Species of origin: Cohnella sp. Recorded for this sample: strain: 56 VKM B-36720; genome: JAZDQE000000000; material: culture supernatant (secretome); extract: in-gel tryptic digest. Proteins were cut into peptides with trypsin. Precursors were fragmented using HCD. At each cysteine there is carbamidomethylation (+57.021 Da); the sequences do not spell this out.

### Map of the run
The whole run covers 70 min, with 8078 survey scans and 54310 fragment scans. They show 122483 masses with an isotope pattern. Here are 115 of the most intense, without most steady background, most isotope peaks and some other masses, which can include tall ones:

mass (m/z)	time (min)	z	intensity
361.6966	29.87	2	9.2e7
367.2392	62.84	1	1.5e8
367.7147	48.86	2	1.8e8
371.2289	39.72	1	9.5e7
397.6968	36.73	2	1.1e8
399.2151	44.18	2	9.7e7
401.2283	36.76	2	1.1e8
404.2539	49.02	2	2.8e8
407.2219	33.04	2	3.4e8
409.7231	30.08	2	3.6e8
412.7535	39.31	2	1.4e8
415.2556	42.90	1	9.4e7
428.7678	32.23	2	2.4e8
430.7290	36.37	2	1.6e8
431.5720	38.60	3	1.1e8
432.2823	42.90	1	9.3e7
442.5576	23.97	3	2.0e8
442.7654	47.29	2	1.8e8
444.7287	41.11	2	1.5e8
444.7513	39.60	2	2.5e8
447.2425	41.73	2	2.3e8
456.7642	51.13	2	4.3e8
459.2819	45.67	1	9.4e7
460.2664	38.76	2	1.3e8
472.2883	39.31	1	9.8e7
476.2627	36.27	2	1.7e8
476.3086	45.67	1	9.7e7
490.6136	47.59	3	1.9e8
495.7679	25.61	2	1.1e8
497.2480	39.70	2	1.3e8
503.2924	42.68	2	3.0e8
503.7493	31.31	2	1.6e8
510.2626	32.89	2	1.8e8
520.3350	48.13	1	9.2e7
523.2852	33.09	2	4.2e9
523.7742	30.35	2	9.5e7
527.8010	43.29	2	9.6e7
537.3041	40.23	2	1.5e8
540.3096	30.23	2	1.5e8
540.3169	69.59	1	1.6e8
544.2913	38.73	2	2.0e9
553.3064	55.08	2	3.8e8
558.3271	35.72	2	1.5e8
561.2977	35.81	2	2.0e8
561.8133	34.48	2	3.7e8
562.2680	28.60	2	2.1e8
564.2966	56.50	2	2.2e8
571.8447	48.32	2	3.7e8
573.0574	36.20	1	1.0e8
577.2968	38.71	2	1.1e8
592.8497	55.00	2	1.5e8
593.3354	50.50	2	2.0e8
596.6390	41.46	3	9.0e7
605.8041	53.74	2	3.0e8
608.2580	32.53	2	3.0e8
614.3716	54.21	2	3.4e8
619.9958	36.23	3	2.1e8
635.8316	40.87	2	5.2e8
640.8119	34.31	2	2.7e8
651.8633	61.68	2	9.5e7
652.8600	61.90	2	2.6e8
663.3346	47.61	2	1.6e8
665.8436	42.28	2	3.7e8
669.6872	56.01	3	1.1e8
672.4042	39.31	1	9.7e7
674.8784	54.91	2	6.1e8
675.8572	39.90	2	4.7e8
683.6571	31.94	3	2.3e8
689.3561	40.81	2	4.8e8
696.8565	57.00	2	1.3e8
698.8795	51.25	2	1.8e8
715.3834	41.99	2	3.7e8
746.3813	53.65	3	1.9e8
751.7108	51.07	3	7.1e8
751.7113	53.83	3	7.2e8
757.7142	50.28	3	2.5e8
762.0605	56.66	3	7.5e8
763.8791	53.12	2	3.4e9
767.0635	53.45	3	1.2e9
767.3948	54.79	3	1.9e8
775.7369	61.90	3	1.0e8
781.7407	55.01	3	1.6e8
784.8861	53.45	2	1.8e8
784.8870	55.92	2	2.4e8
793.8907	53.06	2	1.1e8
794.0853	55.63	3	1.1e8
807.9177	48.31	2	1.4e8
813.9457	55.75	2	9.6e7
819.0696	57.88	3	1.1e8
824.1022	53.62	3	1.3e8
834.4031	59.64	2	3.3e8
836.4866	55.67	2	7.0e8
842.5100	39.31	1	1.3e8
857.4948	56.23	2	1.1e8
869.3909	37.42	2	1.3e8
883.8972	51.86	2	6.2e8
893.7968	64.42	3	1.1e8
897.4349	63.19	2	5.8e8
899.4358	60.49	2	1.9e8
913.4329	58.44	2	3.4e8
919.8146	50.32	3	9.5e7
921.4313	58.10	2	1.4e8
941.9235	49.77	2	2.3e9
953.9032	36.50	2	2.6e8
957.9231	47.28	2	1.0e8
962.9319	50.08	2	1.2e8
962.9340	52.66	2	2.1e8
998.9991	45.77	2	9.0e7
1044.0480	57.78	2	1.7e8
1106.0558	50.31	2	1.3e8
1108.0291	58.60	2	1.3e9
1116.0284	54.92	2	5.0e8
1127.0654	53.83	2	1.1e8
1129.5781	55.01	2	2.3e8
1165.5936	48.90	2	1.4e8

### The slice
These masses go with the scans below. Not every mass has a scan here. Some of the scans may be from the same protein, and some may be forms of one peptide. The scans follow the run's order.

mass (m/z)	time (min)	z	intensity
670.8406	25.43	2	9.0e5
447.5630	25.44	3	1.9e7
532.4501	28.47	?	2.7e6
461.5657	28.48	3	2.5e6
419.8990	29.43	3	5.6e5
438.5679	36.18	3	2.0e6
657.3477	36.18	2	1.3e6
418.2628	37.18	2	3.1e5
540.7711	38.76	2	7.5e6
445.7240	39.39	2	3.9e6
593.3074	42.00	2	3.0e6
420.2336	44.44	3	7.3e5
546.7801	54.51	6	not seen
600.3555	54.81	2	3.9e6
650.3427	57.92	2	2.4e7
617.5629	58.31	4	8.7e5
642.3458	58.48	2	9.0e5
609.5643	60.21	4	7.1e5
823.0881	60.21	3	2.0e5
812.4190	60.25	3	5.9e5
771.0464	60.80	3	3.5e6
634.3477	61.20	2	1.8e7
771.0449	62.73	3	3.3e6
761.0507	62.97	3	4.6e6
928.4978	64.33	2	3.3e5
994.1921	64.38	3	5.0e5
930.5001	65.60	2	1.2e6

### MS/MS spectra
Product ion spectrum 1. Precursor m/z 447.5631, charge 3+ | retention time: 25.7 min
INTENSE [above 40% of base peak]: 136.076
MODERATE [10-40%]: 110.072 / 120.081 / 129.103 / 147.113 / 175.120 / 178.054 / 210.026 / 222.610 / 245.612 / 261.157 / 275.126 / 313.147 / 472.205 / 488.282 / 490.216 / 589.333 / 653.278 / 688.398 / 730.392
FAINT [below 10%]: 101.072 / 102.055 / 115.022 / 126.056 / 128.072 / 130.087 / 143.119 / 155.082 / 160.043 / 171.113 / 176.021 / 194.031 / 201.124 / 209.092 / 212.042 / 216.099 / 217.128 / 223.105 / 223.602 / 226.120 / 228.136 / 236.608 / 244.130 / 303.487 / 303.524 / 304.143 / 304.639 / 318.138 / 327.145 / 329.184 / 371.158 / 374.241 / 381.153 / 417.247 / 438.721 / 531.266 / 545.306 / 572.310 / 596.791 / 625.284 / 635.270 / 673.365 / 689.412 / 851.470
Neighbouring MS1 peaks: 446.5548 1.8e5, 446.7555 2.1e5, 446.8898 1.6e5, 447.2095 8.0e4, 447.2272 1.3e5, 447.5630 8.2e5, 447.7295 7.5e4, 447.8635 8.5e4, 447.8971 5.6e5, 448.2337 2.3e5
First choice: HHNTYVTNLNK (secure)
Assigned peaks: {"136.076": "immonium Y", "589.333": "y5", "490.216": "b4", "688.398": "y6", "129.103": "y1-H2O", "245.612": "b4^2", "261.157": "y2", "472.205": "b4-H2O", "653.278": "b5", "275.126": "b2", "488.282": "y4", "147.113": "y1", "110.072": "immonium H", "216.099": "internal NT", "635.270": "b5-H2O", "130.087": "y1-NH3", "236.608": "b4-H2O^2", "374.241": "y3", "371.158": "b3-H2O", "327.145": "b5^2", "318.138": "b5-H2O^2", "228.136": "internal NL", "625.284": "a5", "851.470": "y7", "572.310": "y5-NH3", "244.130": "y2-NH3", "329.184": "internal TNL", "201.124": "internal VT"}

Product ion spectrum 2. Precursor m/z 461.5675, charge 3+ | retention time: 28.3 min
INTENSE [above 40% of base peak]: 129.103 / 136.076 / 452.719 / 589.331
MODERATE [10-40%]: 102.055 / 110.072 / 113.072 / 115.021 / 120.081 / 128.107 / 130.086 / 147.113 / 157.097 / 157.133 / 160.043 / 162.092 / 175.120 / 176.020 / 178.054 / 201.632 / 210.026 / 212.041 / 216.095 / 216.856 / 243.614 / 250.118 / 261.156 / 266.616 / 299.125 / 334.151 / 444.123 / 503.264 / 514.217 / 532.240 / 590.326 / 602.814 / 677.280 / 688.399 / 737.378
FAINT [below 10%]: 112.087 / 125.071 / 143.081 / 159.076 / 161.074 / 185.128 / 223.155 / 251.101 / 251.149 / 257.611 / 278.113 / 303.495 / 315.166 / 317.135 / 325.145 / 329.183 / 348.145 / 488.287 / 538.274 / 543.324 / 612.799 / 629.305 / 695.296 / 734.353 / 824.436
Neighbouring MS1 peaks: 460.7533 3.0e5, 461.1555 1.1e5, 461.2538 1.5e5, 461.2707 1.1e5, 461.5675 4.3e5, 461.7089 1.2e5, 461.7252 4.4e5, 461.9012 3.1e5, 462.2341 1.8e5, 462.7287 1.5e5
Relative to scan 1, this peptide measures about 42.01 Da heavier. Shared peaks include scan 1's y1, y2, y4, y5 and y6. Shifted by that mass, divided by the ion's charge: that scan's b2 to 317.135, b4^2 to 266.616, b5 to 695.296, b5^2 to 348.145.
First choice: (+42.01)-HHNTYVTNLNK (probable)
Assigned peaks: {"136.076": "immonium Y", "129.103": "y1-H2O", "589.331": "y5", "266.616": "b4^2", "147.113": "y1", "688.399": "y6", "110.072": "immonium H", "261.156": "y2", "514.217": "b4-H2O", "130.086": "y1-NH3", "677.280": "b5-H2O", "299.125": "b2-H2O", "216.095": "b3^2", "257.611": "b4-H2O^2", "348.145": "b5^2", "695.296": "b5", "329.183": "internal TNL", "488.287": "y4", "315.166": "internal VTN", "317.135": "b2"}

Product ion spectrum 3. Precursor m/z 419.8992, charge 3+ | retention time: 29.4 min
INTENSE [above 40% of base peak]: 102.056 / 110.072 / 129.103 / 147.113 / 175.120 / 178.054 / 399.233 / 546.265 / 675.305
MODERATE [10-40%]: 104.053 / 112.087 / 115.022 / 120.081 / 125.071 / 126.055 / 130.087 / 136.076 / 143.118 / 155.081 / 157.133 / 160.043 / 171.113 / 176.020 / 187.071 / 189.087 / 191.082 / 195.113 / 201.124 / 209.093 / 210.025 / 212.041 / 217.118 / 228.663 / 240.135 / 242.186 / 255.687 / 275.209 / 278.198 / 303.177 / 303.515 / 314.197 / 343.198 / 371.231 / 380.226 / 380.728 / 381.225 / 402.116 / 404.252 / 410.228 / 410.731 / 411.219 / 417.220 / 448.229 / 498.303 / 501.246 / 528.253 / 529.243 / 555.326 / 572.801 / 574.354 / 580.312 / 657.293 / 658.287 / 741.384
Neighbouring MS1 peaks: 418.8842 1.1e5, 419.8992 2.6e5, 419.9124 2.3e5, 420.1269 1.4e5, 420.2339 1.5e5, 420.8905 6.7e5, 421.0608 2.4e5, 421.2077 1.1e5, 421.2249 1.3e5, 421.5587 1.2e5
First choice: IKELVEENQR (secure)
Assigned peaks: {"102.056": "immonium E", "175.120": "y1", "546.265": "y4", "675.305": "y5", "417.220": "y3", "657.293": "y5-H2O", "528.253": "y4-H2O", "303.177": "y2", "572.801": "y9^2", "112.087": "immonium R-NH3", "371.231": "b3", "242.186": "b2"}

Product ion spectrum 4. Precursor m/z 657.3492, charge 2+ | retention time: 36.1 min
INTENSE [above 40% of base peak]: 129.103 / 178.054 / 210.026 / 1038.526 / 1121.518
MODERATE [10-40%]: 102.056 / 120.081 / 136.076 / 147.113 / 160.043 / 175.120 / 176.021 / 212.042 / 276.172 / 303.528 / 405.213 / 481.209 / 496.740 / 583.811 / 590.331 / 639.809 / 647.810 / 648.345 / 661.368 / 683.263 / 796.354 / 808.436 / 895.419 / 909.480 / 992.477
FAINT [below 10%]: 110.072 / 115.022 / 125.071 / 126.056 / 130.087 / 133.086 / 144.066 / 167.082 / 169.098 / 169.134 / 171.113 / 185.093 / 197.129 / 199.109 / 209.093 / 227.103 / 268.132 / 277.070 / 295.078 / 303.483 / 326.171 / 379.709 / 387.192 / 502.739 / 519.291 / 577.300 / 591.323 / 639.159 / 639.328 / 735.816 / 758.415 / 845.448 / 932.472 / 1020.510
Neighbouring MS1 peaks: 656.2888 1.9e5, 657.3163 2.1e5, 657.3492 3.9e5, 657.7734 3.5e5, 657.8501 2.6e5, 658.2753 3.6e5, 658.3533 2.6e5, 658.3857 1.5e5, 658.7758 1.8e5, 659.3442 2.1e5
First choice: FKETFAAAATTR (secure)
Assigned peaks: {"1038.526": "b10", "909.480": "y9", "276.172": "b2", "661.368": "y7", "648.345": "precursor-H2O^2", "102.056": "immonium E", "175.120": "y1", "808.436": "y8", "590.331": "y6", "405.213": "b3", "120.081": "immonium F", "583.811": "y11^2", "519.291": "y5", "1020.510": "b10-H2O"}

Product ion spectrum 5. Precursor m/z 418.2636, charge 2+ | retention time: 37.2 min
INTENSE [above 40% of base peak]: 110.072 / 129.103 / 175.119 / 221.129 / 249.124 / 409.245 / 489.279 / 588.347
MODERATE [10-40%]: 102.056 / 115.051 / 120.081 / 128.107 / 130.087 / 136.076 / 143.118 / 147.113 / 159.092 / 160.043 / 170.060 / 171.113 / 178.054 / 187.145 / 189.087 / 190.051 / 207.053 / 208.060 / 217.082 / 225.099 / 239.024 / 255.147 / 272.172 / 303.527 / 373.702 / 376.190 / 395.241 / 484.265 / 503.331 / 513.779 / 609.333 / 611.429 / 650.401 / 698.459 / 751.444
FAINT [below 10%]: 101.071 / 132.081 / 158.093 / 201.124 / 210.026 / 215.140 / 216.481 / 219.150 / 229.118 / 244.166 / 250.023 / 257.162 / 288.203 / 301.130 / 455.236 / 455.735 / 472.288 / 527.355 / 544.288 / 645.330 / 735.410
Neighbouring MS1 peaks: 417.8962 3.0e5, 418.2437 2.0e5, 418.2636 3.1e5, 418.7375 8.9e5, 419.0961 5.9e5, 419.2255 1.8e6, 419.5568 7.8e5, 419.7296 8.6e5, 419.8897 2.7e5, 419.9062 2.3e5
First choice: HSILLPR (probable)
Assigned peaks: {"110.072": "immonium H", "175.119": "y1", "698.459": "y6", "225.099": "b2", "611.429": "y5", "272.172": "y2", "255.147": "y2-NH3", "158.093": "y1-NH3"}

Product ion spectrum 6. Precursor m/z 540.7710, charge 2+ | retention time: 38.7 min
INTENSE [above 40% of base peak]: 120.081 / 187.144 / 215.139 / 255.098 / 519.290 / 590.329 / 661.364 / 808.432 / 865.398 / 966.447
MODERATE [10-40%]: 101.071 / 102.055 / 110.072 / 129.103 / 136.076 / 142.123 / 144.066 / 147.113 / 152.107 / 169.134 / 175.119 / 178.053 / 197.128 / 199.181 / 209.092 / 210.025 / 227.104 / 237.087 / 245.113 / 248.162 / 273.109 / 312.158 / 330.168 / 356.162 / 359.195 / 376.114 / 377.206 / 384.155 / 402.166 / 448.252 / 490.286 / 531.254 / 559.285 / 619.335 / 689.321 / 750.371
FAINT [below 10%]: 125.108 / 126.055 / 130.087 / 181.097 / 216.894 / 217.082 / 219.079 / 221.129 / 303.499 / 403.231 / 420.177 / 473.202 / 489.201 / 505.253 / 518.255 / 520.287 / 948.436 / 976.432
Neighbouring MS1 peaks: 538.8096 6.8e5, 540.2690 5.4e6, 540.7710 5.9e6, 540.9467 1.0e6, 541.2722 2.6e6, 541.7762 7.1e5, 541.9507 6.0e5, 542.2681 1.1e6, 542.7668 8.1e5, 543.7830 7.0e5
Relative to scan 4, this peptide measures about 233.16 Da lighter. The peaks in common include scan 4's y1, y5, y6, y7 and y8.
First choice: (+42.01)-ETFAAAATTR (favoured)
Assigned peaks: {"661.364": "y7", "590.329": "y6", "808.432": "y8", "519.290": "y5", "255.098": "b2-H2O", "120.081": "immonium F", "175.119": "y1", "402.166": "b3-H2O", "448.252": "y4", "273.109": "b2", "144.066": "a1", "245.113": "a2", "102.055": "immonium E", "420.177": "b3", "473.202": "b4-H2O"}
Apparently also in the isolation window: LTDMELETK, 2+, precursor 540.27. Ions: y1 147.113, b2 215.139, y2 248.162, b3 330.168, y3 377.206, y4 490.286, y5 619.335, y6 750.371, y7 865.398, y8 966.447

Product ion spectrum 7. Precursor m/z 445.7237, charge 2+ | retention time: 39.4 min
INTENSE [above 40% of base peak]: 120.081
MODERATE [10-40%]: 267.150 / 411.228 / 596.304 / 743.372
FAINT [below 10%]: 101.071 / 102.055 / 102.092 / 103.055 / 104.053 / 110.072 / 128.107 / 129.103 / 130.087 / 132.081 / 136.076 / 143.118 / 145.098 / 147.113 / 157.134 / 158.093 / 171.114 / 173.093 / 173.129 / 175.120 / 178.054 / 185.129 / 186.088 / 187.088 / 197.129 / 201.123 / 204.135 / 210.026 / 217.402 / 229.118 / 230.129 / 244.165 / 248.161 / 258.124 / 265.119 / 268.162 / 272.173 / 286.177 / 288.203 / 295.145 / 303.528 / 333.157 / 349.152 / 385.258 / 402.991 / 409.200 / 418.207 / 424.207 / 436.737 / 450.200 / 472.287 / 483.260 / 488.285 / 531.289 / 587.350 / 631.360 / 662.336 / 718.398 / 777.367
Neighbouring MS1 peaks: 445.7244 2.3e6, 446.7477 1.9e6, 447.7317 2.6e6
First choice: FFGQYTK (favoured)
Assigned peaks: {"120.081": "immonium F", "596.304": "y5", "267.150": "a2", "743.372": "y6", "411.228": "y3", "129.103": "y1-H2O", "147.113": "y1", "248.161": "y2", "130.087": "y1-NH3", "186.088": "internal GQ", "136.076": "immonium Y", "101.071": "immonium Q", "349.152": "internal GQY", "295.145": "b2", "333.157": "internal FGQ", "265.119": "internal YT", "450.200": "internal GQYT", "158.093": "internal GQ-CO"}

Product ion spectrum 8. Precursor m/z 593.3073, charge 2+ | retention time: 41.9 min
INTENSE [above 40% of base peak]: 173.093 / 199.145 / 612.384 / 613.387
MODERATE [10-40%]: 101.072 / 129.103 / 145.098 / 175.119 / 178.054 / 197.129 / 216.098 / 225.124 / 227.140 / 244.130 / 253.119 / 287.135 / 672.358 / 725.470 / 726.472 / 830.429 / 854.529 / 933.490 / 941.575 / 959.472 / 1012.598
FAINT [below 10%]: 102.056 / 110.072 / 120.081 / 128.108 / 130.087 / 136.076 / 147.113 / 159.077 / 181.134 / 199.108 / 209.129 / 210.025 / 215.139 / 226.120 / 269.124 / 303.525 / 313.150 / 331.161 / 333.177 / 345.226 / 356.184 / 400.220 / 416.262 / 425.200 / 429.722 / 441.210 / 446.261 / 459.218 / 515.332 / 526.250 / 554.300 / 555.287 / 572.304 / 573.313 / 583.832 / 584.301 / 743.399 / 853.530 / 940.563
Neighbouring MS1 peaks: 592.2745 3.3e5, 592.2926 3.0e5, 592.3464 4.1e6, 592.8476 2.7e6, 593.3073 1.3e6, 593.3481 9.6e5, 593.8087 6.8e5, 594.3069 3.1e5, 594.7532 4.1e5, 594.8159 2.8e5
First choice: (+42.01)-ALESAPELADK (favoured)
Assigned peaks: {"199.145": "a2", "672.358": "y6", "830.429": "y8", "227.140": "b2", "959.472": "y9", "244.130": "y2-H2O", "129.103": "y1-H2O", "209.129": "b2-H2O", "743.399": "y7", "102.056": "immonium E", "147.113": "y1", "333.177": "y3", "130.087": "y1-NH3", "356.184": "b3", "425.200": "b4-H2O", "526.250": "internal PELAD", "446.261": "y4", "584.301": "precursor-H2O^2"}

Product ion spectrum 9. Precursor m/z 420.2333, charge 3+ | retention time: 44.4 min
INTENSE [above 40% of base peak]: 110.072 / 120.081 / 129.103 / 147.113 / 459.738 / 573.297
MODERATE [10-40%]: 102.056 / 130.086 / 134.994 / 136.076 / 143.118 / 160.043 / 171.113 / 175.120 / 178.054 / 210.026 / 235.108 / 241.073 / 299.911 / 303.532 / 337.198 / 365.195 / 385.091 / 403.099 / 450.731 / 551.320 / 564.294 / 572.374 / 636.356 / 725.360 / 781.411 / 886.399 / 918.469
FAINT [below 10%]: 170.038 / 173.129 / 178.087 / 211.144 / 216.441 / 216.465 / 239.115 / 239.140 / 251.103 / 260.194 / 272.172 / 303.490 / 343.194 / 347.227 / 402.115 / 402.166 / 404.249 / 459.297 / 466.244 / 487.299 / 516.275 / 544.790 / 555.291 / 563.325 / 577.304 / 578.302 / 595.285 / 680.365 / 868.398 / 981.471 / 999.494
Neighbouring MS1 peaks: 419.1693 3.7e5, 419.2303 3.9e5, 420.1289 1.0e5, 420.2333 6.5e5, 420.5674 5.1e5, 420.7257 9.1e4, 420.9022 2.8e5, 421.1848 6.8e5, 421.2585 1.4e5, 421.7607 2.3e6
First choice: LGGLHTEFGSLK (secure)
Assigned peaks: {"573.297": "y11^2", "147.113": "y1", "110.072": "immonium H", "129.103": "y1-H2O", "459.738": "y8^2", "120.081": "immonium F", "781.411": "y7", "564.294": "y11-H2O^2", "130.086": "y1-NH3", "450.731": "y8-H2O^2", "365.195": "internal GGLH", "171.113": "b2", "143.118": "a2", "551.320": "y5", "918.469": "y8", "102.056": "immonium E", "680.365": "y6", "404.249": "y4", "981.471": "b10-H2O", "260.194": "y2", "544.790": "y10^2", "239.115": "internal HT", "999.494": "b10", "347.227": "y3", "516.275": "y9^2"}

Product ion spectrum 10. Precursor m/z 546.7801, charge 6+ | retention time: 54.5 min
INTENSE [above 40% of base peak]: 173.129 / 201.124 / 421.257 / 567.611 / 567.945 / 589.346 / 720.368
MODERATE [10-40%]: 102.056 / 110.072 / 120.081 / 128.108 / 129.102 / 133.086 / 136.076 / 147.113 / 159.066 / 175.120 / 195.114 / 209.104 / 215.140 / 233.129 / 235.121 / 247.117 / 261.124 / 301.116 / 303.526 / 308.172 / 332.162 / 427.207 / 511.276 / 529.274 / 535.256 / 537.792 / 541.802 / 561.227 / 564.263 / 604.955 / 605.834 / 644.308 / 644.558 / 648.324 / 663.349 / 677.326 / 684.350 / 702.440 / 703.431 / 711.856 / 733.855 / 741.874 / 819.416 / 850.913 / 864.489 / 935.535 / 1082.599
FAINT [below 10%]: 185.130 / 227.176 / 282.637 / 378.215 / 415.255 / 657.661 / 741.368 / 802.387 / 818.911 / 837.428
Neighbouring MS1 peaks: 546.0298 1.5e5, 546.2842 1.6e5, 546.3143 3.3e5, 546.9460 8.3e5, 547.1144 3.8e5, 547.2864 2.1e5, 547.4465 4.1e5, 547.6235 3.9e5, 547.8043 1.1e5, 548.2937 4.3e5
First choice: AHVLPALPYSNDALEPHIDALTMEIHHDR (probable)
Assigned peaks: {"589.346": "b6", "421.257": "b4", "308.172": "b3", "702.440": "b7", "136.076": "immonium Y", "175.120": "y1", "564.263": "y4", "110.072": "immonium H", "209.104": "b2", "427.207": "y3", "102.056": "immonium E", "301.116": "internal NDA", "282.637": "y4^2"}

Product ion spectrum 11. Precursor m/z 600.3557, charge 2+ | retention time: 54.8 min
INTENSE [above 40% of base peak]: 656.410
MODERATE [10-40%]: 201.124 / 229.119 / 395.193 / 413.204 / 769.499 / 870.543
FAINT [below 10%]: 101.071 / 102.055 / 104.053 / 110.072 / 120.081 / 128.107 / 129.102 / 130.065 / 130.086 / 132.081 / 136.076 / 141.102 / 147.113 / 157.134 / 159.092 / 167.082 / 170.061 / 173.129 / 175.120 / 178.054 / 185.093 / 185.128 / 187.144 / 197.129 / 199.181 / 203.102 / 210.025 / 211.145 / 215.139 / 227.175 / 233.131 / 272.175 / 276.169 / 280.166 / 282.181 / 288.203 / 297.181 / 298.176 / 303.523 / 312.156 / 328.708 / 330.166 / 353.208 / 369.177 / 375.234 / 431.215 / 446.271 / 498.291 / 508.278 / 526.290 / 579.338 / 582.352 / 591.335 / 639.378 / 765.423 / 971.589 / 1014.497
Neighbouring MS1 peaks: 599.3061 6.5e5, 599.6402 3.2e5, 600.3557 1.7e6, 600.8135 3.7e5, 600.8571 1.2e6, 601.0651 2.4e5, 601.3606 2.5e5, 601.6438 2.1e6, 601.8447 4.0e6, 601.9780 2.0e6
First choice: DLTTIPLAVTR (secure)
Assigned peaks: {"656.410": "y6", "201.124": "a2", "413.204": "b4-H2O", "229.119": "b2", "870.543": "y8", "769.499": "y7", "971.589": "y9", "185.093": "internal TT-H2O", "175.120": "y1", "526.290": "b5-H2O", "312.156": "b3-H2O", "330.166": "b3", "328.708": "y6^2", "431.215": "b4", "157.134": "internal LA-CO", "197.129": "internal LT-H2O", "639.378": "y6-NH3", "187.144": "internal LT-CO", "215.139": "internal LT", "203.102": "internal TT", "211.145": "internal IP", "446.271": "y4", "375.234": "y3", "185.128": "internal LA", "276.169": "y2", "282.181": "internal PLA"}

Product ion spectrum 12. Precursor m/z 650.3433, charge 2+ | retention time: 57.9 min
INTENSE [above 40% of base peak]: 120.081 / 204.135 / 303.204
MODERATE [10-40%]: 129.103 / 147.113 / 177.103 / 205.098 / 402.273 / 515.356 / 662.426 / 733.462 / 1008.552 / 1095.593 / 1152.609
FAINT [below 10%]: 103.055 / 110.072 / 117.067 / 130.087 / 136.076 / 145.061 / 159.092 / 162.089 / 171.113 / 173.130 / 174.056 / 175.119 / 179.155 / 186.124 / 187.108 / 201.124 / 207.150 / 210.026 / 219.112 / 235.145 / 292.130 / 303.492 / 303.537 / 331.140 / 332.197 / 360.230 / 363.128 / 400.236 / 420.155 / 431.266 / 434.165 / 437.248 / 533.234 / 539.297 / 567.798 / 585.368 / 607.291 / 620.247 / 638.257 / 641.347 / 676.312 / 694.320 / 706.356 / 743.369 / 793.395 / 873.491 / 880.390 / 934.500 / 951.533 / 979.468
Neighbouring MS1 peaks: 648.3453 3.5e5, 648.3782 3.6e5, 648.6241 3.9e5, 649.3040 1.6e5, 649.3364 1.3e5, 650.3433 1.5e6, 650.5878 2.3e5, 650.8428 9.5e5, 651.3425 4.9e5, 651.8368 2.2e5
First choice: FGSGW(+31.99)AFLVVGK (probable)
Assigned peaks: {"120.081": "immonium F", "204.135": "y2", "303.204": "y3", "205.098": "b2", "733.462": "y7", "402.273": "y4", "177.103": "a2", "662.426": "y6", "129.103": "y1-H2O", "1152.609": "y11", "147.113": "y1", "1008.552": "y9", "515.356": "y5", "1095.593": "y10", "145.061": "internal GS", "292.130": "b3", "186.124": "y2-H2O", "951.533": "y8", "567.798": "y11-H2O^2", "363.128": "internal SGW(+31.99)", "159.092": "immonium W", "130.087": "y1-NH3", "420.155": "internal GSGW(+31.99)", "620.247": "b6-H2O", "332.197": "internal AFL", "219.112": "internal AF", "431.266": "internal AFLV", "360.230": "internal FLV", "117.067": "internal GS-CO", "638.257": "b6", "979.468": "b9-H2O", "187.108": "y2-NH3", "434.165": "internal SGW(+31.99)A", "934.500": "y8-NH3", "331.140": "b4-H2O", "539.297": "y10-H2O^2"}

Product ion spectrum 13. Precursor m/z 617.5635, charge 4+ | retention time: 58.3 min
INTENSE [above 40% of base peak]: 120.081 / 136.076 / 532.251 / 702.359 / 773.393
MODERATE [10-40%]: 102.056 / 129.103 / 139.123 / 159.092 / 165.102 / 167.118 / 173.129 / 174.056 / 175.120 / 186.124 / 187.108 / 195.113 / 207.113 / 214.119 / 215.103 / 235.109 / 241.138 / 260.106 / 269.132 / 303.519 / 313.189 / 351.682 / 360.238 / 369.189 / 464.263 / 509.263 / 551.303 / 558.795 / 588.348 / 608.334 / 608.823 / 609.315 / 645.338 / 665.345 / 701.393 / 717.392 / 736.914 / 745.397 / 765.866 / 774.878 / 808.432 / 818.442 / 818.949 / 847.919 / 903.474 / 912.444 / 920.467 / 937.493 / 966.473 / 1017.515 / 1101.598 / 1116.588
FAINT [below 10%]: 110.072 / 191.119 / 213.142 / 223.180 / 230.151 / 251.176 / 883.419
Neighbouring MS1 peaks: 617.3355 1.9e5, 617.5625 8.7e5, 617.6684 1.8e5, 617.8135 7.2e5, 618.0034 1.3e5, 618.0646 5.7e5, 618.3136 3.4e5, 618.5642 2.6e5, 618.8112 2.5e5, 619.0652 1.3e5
First choice: RPDYIGAFW(+31.99)NVVNWEEVGKR (probable)
Assigned peaks: {"120.081": "immonium F", "702.359": "b6", "136.076": "immonium Y", "773.393": "b7", "532.251": "b4", "1017.515": "y8", "558.795": "y9^2", "903.474": "y7", "608.334": "y10^2", "665.345": "y11^2", "175.120": "y1", "369.189": "b3", "1116.588": "y9", "717.392": "y6", "847.919": "y13^2", "645.338": "b5", "186.124": "internal GK", "102.056": "immonium E", "159.092": "immonium W", "509.263": "y8^2", "745.397": "a7", "214.119": "internal NV", "360.238": "y3", "920.467": "b8", "765.866": "y12-NH3^2", "313.189": "internal NVV", "588.348": "y5", "351.682": "b6^2"}

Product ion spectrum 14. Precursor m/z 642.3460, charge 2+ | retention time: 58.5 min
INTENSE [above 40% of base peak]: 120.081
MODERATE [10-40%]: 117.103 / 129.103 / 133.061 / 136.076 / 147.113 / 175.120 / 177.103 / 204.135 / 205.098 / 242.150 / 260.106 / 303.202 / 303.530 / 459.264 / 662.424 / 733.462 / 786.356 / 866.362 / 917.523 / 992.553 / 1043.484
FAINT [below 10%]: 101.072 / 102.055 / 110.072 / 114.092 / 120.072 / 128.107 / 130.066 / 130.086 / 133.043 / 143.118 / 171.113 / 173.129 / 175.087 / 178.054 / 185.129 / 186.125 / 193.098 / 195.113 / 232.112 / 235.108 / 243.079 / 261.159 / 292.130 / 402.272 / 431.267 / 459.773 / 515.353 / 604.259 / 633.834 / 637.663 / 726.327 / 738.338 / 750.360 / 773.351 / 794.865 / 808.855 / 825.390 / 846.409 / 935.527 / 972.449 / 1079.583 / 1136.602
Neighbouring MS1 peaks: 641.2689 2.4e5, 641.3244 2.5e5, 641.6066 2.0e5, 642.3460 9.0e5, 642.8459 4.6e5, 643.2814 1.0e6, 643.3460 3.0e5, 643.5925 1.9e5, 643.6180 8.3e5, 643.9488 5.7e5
Compared with scan 12, this peptide measures about 15.99 Da lighter. Recurring here: that scan's b3, y1, y2, y3, y4, y5, y6 and y7. Shifted by that mass: scan 12's y8 to 935.527, y9 to 992.553, y10 to 1079.583, y11 to 1136.602.
First choice: FGSGW(+15.99)AFLVVGK (probable)
Assigned peaks: {"120.081": "immonium F", "204.135": "y2", "205.098": "b2", "303.202": "y3", "733.462": "y7", "129.103": "y1-H2O", "177.103": "a2", "147.113": "y1", "662.424": "y6", "992.553": "y9", "633.834": "precursor-NH3^2", "402.272": "y4", "1136.602": "y11", "130.086": "y1-NH3", "1079.583": "y10", "292.130": "b3", "515.353": "y5", "186.125": "y2-H2O", "935.527": "y8", "604.259": "b6-H2O", "261.159": "internal FL", "431.267": "internal AFLV"}

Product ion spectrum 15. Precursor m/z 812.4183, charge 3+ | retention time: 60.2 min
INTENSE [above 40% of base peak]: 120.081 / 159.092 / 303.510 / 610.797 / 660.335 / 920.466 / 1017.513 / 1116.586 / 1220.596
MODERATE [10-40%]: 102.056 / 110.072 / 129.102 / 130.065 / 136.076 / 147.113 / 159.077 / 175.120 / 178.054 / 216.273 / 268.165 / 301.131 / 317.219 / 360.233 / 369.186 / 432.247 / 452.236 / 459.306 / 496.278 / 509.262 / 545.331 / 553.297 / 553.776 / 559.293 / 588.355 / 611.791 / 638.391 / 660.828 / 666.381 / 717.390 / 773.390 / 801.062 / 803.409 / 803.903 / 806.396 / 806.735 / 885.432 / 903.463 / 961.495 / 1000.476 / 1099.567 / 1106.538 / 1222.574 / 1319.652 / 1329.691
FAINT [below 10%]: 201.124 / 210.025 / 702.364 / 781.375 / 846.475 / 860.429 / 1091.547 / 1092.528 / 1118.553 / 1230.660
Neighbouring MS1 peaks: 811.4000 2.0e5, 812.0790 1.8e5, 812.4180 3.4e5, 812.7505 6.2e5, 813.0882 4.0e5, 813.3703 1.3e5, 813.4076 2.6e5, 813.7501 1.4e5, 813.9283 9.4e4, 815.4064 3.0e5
Compared with scan 13, this peptide measures about 31.99 Da lighter. Shared peaks include scan 13's y1, y3, y5, y6, y7, y8, y8^2 and y9.
First choice: RPDYIGAFWNVVNWEEVGKR (secure)
Assigned peaks: {"1017.513": "y8", "159.092": "immonium W", "920.466": "b8", "1116.586": "y9", "120.081": "immonium F", "610.797": "b10^2", "660.335": "b11^2", "1220.596": "b10", "717.390": "y6", "773.390": "b7", "903.463": "y7", "806.735": "precursor-NH3^3", "175.120": "y1", "136.076": "immonium Y", "1106.538": "b9", "301.131": "internal WN", "1329.691": "y11", "553.776": "b9^2", "452.236": "y7^2", "1319.652": "b11", "360.233": "y3", "1000.476": "y8-NH3", "806.396": "precursor-H2O^3", "509.262": "y8^2", "102.056": "immonium E", "1099.567": "y9-NH3", "459.306": "y4", "369.186": "b3", "588.355": "y5", "702.364": "b6", "1091.547": "y18^2"}

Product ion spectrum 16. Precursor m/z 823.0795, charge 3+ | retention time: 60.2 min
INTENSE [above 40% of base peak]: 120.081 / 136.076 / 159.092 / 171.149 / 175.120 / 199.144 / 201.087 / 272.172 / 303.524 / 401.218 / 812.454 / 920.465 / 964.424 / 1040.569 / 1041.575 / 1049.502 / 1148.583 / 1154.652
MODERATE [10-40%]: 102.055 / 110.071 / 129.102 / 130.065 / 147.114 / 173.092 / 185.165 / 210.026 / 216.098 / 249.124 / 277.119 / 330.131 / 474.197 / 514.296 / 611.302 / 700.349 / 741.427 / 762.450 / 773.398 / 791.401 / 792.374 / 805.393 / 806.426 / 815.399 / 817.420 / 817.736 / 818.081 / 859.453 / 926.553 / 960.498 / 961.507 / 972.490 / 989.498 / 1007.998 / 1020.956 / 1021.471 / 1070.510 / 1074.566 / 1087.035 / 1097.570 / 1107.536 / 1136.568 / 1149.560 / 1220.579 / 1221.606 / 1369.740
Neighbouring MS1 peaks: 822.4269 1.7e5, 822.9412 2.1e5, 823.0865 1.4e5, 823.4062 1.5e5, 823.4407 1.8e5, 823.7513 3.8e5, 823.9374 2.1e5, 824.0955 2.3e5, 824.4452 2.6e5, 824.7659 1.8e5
First choice: RPDYIGAFWNVVNW(+31.99)EEVGKR (outside chance)
Assigned peaks: {"159.092": "immonium W", "136.076": "immonium Y", "120.081": "immonium F", "920.465": "b8", "1148.583": "y9", "1049.502": "y8", "175.120": "y1", "1220.579": "b10", "773.398": "b7", "102.055": "immonium E", "1107.536": "y18^2", "700.349": "y17^3"}

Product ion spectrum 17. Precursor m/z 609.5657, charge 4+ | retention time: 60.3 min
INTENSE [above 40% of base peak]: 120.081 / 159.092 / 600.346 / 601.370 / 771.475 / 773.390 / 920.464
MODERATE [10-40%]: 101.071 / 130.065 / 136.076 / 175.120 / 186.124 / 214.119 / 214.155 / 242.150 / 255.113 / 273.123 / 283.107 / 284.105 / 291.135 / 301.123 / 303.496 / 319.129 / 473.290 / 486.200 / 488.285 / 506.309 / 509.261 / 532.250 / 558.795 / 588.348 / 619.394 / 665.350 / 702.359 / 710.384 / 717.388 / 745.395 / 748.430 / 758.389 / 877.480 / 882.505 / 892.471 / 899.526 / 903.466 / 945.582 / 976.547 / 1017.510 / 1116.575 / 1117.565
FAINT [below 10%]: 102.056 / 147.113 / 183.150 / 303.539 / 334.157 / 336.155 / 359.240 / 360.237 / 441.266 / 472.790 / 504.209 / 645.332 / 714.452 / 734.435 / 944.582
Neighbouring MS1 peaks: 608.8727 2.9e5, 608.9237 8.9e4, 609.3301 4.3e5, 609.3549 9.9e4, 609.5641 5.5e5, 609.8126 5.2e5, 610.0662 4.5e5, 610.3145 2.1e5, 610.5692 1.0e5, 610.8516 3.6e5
Same neutral mass as scan 15, in a different charge state and at about the same time. The peaks in common include that scan's y1, y3, y5, y6, y7, y8, y8^2 and y9.
First choice: RPDYIGAFWNVVNWEEVGKR (secure)
Assigned peaks: {"120.081": "immonium F", "159.092": "immonium W", "920.464": "b8", "773.390": "b7", "665.350": "y11^2", "558.795": "y9^2", "1017.510": "y8", "702.359": "b6", "758.389": "y12^2", "532.250": "b4", "186.124": "internal GK", "1116.575": "y9", "214.119": "internal NV", "175.120": "y1", "509.261": "y8^2", "903.466": "y7", "242.150": "internal IGA", "892.471": "a8", "136.076": "immonium Y", "745.395": "a7", "588.348": "y5", "717.388": "y6", "334.157": "internal FW", "645.332": "b5", "360.237": "y3", "102.056": "immonium E"}

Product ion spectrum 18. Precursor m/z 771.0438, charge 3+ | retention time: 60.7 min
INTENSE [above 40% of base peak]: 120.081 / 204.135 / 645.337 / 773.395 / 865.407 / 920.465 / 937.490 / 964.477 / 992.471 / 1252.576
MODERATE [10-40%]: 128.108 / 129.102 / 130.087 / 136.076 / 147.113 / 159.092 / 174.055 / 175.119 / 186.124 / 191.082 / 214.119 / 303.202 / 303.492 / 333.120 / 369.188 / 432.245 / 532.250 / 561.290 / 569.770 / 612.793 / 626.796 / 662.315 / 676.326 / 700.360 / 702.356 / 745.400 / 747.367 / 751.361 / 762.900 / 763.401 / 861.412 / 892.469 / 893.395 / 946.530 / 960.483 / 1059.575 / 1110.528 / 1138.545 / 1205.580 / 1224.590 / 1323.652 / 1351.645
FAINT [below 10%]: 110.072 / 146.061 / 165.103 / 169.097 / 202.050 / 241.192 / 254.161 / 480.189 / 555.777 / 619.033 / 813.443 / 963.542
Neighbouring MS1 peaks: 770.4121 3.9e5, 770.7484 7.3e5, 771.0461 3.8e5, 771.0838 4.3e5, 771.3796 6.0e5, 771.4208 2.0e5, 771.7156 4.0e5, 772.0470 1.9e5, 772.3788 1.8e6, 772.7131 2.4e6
Relative to scan 13, this peptide measures about 156.12 Da lighter. The peaks in common include scan 13's b3, b4, b5, b6, b7 and b8. Moved by the same mass: scan 13's y6 to 561.290 (y5 here), y7 to 747.367 (y6 here), y8 to 861.412 (y7 here), y9 to 960.483 (y8 here).
First choice: RPDYIGAFW(+31.99)NVVNWEEVGK (probable)
Assigned peaks: {"773.395": "b7", "120.081": "immonium F", "920.465": "b8", "204.135": "y2", "645.337": "b5", "1252.576": "b10", "960.483": "y8", "861.412": "y7", "676.326": "b11^2", "626.796": "b10^2", "702.356": "b6", "147.113": "y1", "569.770": "b9^2", "303.202": "y3", "129.102": "y1-H2O", "532.250": "b4", "432.245": "y4", "136.076": "immonium Y", "186.124": "y2-H2O", "333.120": "internal W(+31.99)N", "561.290": "y5", "159.092": "immonium W", "745.400": "a7", "747.367": "y6", "892.469": "a8", "1351.645": "b11", "214.119": "internal NV", "130.087": "y1-NH3", "1323.652": "a11", "369.188": "b3", "480.189": "internal FW(+31.99)N", "254.161": "b2"}

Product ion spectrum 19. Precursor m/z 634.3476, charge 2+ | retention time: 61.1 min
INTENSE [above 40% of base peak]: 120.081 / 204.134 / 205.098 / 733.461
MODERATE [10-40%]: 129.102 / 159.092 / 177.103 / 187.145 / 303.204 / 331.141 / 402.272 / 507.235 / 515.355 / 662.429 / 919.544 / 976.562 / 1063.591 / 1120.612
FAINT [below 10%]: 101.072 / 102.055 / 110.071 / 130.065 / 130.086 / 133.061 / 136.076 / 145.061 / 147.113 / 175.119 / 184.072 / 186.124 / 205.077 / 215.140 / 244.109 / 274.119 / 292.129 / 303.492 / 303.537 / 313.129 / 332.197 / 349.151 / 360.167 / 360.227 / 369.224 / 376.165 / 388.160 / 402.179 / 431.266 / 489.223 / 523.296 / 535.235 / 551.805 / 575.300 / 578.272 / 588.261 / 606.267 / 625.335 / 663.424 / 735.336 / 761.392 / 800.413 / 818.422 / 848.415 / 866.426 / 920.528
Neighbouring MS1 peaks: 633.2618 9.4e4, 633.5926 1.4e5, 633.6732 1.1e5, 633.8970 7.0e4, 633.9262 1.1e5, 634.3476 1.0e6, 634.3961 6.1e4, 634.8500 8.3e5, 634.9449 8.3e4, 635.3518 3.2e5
Compared with scan 14, this peptide measures about 16.00 Da lighter. Recurring here: scan 14's b3, y1, y2, y3, y4, y5, y6 and y7. Shifted by that mass: that scan's y8 to 919.544, y9 to 976.562, y10 to 1063.591, y11 to 1120.612.
First choice: FGSGWAFLVVGK (secure)
Assigned peaks: {"120.081": "immonium F", "205.098": "b2", "733.461": "y7", "204.134": "y2", "303.204": "y3", "662.429": "y6", "402.272": "y4", "1120.612": "y11", "159.092": "immonium W", "177.103": "a2", "976.562": "y9", "515.355": "y5", "1063.591": "y10", "507.235": "a5", "331.141": "b4-H2O", "919.544": "y8", "129.102": "y1-H2O", "292.129": "b3", "431.266": "internal AFLV", "147.113": "y1", "332.197": "internal AFL", "625.335": "precursor-H2O^2", "186.124": "y2-H2O", "588.261": "b6-H2O", "523.296": "y10-H2O^2", "244.109": "internal GW", "606.267": "b6", "349.151": "b4", "145.061": "internal GS", "551.805": "y11-H2O^2", "130.086": "y1-NH3", "535.235": "b5", "402.179": "internal SGWA", "388.160": "internal GSGW", "274.119": "b3-H2O", "866.426": "b8", "848.415": "b8-H2O", "578.272": "a6", "360.227": "internal FLV"}

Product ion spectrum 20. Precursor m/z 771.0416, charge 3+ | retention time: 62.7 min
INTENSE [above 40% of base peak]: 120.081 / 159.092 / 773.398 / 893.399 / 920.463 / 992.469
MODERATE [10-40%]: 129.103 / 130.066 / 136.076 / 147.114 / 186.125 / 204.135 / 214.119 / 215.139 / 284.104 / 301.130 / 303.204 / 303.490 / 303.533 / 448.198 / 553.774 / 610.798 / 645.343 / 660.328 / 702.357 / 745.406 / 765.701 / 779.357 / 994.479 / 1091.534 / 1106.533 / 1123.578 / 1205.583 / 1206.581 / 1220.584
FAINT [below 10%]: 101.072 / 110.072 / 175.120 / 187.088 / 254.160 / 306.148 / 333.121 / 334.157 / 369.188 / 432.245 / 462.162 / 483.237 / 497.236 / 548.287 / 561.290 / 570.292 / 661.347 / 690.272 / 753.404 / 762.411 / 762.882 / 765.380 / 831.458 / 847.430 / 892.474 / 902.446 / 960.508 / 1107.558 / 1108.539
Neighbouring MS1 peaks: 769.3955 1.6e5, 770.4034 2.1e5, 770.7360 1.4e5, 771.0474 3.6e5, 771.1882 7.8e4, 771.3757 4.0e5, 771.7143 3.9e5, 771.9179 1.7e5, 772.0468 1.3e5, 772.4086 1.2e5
The same precursor as scan 18, but 2 min later. A modification may sit on another residue here, which would move the fragments between the two sites. Recurring here: scan 18's b6, b7, b8, y1, y2, y3, y4 and y5.
First choice: RPDYIGAFWNVVNW(+31.99)EEVGK (probable)
Assigned peaks: {"159.092": "immonium W", "920.463": "b8", "992.469": "y8", "893.399": "y7", "120.081": "immonium F", "773.398": "b7", "204.135": "y2", "1220.584": "b10", "1106.533": "b9", "301.130": "internal WN", "660.328": "b11^2", "1091.534": "y9", "610.798": "b10^2", "1206.581": "y10 M+1", "303.204": "y3", "1205.583": "y10", "129.103": "y1-H2O", "186.125": "y2-H2O", "136.076": "immonium Y", "147.114": "y1", "448.198": "internal FWN", "645.343": "b5", "702.357": "b6", "553.774": "b9^2", "214.119": "internal NV", "779.357": "y6", "369.188": "b3", "333.121": "internal NW(+31.99)", "432.245": "y4", "561.290": "y5", "902.446": "b8-H2O", "334.157": "internal FW", "765.380": "precursor-NH3^3", "892.474": "a8", "462.162": "internal NW(+31.99)E", "254.160": "b2"}

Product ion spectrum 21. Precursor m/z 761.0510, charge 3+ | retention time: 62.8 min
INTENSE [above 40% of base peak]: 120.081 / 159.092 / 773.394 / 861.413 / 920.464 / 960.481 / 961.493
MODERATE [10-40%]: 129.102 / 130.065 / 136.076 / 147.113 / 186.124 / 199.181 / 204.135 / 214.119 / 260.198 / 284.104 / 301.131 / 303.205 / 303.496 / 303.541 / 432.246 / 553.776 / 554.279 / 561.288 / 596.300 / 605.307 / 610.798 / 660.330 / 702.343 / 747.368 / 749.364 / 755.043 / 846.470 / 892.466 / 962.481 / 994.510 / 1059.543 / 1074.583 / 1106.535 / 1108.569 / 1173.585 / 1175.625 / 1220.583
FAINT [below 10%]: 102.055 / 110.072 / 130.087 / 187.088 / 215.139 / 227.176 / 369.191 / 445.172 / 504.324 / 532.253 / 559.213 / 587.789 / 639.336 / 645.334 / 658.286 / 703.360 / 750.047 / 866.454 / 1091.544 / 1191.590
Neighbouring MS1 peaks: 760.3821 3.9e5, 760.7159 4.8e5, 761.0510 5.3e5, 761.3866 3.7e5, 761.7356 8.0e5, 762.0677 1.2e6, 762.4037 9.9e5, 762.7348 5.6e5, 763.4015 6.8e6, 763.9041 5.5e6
First choice: RPDYIGAFWNVVNWEEVGK picked at isotope +2 (secure)
Assigned peaks: {"159.092": "immonium W", "920.464": "b8", "961.493": "y8 M+1", "960.481": "y8", "120.081": "immonium F", "861.413": "y7", "773.394": "b7", "204.135": "y2", "147.113": "y1", "1220.583": "b10", "660.330": "b11^2", "301.131": "internal WN", "747.368": "y6", "136.076": "immonium Y", "432.246": "y4", "610.798": "b10^2", "892.466": "a8", "1173.585": "y10", "303.205": "y3", "1106.535": "b9", "1059.543": "y9", "186.124": "y2-H2O", "554.279": "b9^2 M+1", "129.102": "y1-H2O", "561.288": "y5", "553.776": "b9^2", "214.119": "internal NV", "130.087": "y1-NH3", "369.191": "b3", "445.172": "internal WEE", "645.334": "b5", "532.253": "b4", "559.213": "internal NWEE", "102.055": "immonium E"}

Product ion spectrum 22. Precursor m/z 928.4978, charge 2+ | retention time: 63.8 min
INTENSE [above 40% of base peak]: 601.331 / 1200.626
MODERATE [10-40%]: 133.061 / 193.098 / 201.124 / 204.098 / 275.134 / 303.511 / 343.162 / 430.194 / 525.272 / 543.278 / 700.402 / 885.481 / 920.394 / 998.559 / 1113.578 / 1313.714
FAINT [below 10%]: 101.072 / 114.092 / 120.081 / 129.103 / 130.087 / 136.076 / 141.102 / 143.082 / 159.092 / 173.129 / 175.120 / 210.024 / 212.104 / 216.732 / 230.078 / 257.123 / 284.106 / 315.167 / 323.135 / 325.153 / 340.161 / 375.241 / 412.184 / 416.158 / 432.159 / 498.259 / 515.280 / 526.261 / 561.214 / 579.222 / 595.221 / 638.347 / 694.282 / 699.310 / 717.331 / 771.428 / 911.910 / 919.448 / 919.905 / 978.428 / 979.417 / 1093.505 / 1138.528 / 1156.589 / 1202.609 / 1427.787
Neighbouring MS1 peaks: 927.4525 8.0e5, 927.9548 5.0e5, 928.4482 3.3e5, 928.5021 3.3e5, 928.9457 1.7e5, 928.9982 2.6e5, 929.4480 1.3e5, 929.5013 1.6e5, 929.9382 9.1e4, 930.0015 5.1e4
First choice: SLNDLISDLNAVP(+15.99)EAIR (uncertain)
Assigned peaks: {"601.331": "y5", "1200.626": "y11", "1313.714": "y12", "430.194": "b4", "885.481": "y8", "543.278": "b5", "343.162": "internal LND", "525.272": "b5-H2O", "201.124": "b2", "700.402": "y6", "1113.578": "y10", "998.559": "y9", "515.280": "a5", "771.428": "y7", "173.129": "a2", "412.184": "b4-H2O", "175.120": "y1", "1156.589": "b11", "230.078": "internal ND", "315.167": "b3", "638.347": "b6-H2O"}

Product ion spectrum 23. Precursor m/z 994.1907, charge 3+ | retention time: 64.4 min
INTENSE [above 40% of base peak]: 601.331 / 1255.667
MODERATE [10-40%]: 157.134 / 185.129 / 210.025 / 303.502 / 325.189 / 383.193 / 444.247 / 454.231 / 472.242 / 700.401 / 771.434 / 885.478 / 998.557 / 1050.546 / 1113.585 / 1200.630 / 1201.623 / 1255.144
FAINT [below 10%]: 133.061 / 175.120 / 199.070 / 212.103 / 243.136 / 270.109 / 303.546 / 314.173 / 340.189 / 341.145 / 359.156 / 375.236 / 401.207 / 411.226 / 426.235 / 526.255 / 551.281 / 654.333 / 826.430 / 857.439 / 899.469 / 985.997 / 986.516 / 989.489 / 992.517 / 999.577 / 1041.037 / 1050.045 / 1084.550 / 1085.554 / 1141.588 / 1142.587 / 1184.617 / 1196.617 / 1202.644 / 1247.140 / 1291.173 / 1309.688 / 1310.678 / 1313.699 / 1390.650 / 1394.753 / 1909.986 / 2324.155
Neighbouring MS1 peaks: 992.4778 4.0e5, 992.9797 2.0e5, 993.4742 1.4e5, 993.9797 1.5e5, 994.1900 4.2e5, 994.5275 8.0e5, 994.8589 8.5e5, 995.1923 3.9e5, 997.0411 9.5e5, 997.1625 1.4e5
First choice: ALESAPELADKSLNDLISDLNAVP(+15.99)EAIR (uncertain)
Assigned peaks: {"601.331": "y5", "1200.630": "y11", "885.478": "y8", "700.401": "y6", "185.129": "b2", "771.434": "y7", "454.231": "b5-H2O", "472.242": "b5", "998.557": "y9", "157.134": "a2", "1255.144": "y23^2", "1113.585": "y10", "444.247": "a5", "383.193": "b4-H2O", "1050.546": "y19^2 M+1", "314.173": "b3", "654.333": "b13-H2O^2", "175.120": "y1", "243.136": "internal LE", "526.255": "internal PELAD", "340.189": "internal PEL", "1247.140": "b24^2", "1085.554": "y20^2", "401.207": "b4", "1313.699": "y12", "411.226": "internal APEL", "551.281": "b6-H2O", "1050.045": "y19^2", "1041.037": "y19-H2O^2"}

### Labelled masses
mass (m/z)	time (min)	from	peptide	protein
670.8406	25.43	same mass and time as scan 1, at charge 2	HHNTYVTNLNK	Superoxide dismutase (A0ABT6TNJ4)
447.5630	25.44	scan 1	HHNTYVTNLNK	Superoxide dismutase (A0ABT6TNJ4)
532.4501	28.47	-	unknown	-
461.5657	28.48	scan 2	(+42.01)-HHNTYVTNLNK	Superoxide dismutase (A0ABT6TNJ4)
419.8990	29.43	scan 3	IKELVEENQR	DNA replication initiation control protein YabA (A0ABT6TUJ1)
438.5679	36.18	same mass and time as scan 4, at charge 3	FKETFAAAATTR	Superoxide dismutase (A0ABT6TNJ4)
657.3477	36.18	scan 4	FKETFAAAATTR	Superoxide dismutase (A0ABT6TNJ4)
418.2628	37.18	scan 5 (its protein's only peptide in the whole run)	HSILLPR	DUF951 domain-containing protein (A0A3D9KB65) (rests on one peptide)
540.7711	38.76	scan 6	(+42.01)-ETFAAAATTR (uncertain)	Superoxide dismutase (A0ABT6TNJ4), if the peptide is right
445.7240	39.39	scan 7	FFGQYTK (uncertain)	Carbohydrate ABC transporter permease (A0ABT6TNX7), if the peptide is right
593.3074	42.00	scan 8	(+42.01)-ALESAPELADK (uncertain)	Superoxide dismutase (A0ABT6TNJ4), if the peptide is right
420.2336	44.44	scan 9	LGGLHTEFGSLK	DNA replication initiation control protein YabA (A0ABT6TUJ1)
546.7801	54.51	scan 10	AHVLPALPYSNDALEPHIDALTMEIHHDR	Superoxide dismutase (A0ABT6TNJ4)
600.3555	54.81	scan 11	DLTTIPLAVTR	Carbohydrate ABC transporter permease (A0ABT6TNX7)
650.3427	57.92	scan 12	FGSGW(+31.99)AFLVVGK	Superoxide dismutase (A0ABT6TNJ4)
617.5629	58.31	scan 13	RPDYIGAFW(+31.99)NVVNWEEVGKR	Superoxide dismutase (A0ABT6TNJ4)
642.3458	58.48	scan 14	FGSGW(+15.99)AFLVVGK	Superoxide dismutase (A0ABT6TNJ4)
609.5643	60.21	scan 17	RPDYIGAFWNVVNWEEVGKR	Superoxide dismutase (A0ABT6TNJ4)
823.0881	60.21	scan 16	RPDYIGAFWNVVNW(+31.99)EEVGKR (only a guess)	Superoxide dismutase (A0ABT6TNJ4), if the peptide is right
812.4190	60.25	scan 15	RPDYIGAFWNVVNWEEVGKR	Superoxide dismutase (A0ABT6TNJ4)
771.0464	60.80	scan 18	RPDYIGAFW(+31.99)NVVNWEEVGK	Superoxide dismutase (A0ABT6TNJ4)
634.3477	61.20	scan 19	FGSGWAFLVVGK	Superoxide dismutase (A0ABT6TNJ4)
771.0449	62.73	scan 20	RPDYIGAFWNVVNW(+31.99)EEVGK	Superoxide dismutase (A0ABT6TNJ4)
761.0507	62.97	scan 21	RPDYIGAFWNVVNWEEVGK picked at isotope +2	Superoxide dismutase (A0ABT6TNJ4)
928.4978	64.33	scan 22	SLNDLISDLNAVP(+15.99)EAIR (uncertain)	Superoxide dismutase (A0ABT6TNJ4), if the peptide is right
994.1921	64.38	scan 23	ALESAPELADKSLNDLISDLNAVP(+15.99)EAIR (uncertain)	Superoxide dismutase (A0ABT6TNJ4), if the peptide is right
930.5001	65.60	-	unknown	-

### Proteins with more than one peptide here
- Scans 1, 2, 4, 10, 12, 13, 14, 15, 17, 18, 19, 20 and 21: 6 peptides of Superoxide dismutase (KB449_25330, A0ABT6TNJ4, Cohnella hashimotonis). These scans cover residues 2-41, 115-138 and 179-198 of its 203 residues. Scans 6, 8, 16, 22 and 23 may belong here too.
- Scans 3 and 9: 2 peptides of DNA replication initiation control protein YabA (KB449_31180, A0ABT6TUJ1, Cohnella hashimotonis). These scans cover residues 15-26 and 29-38 of its 127 residues.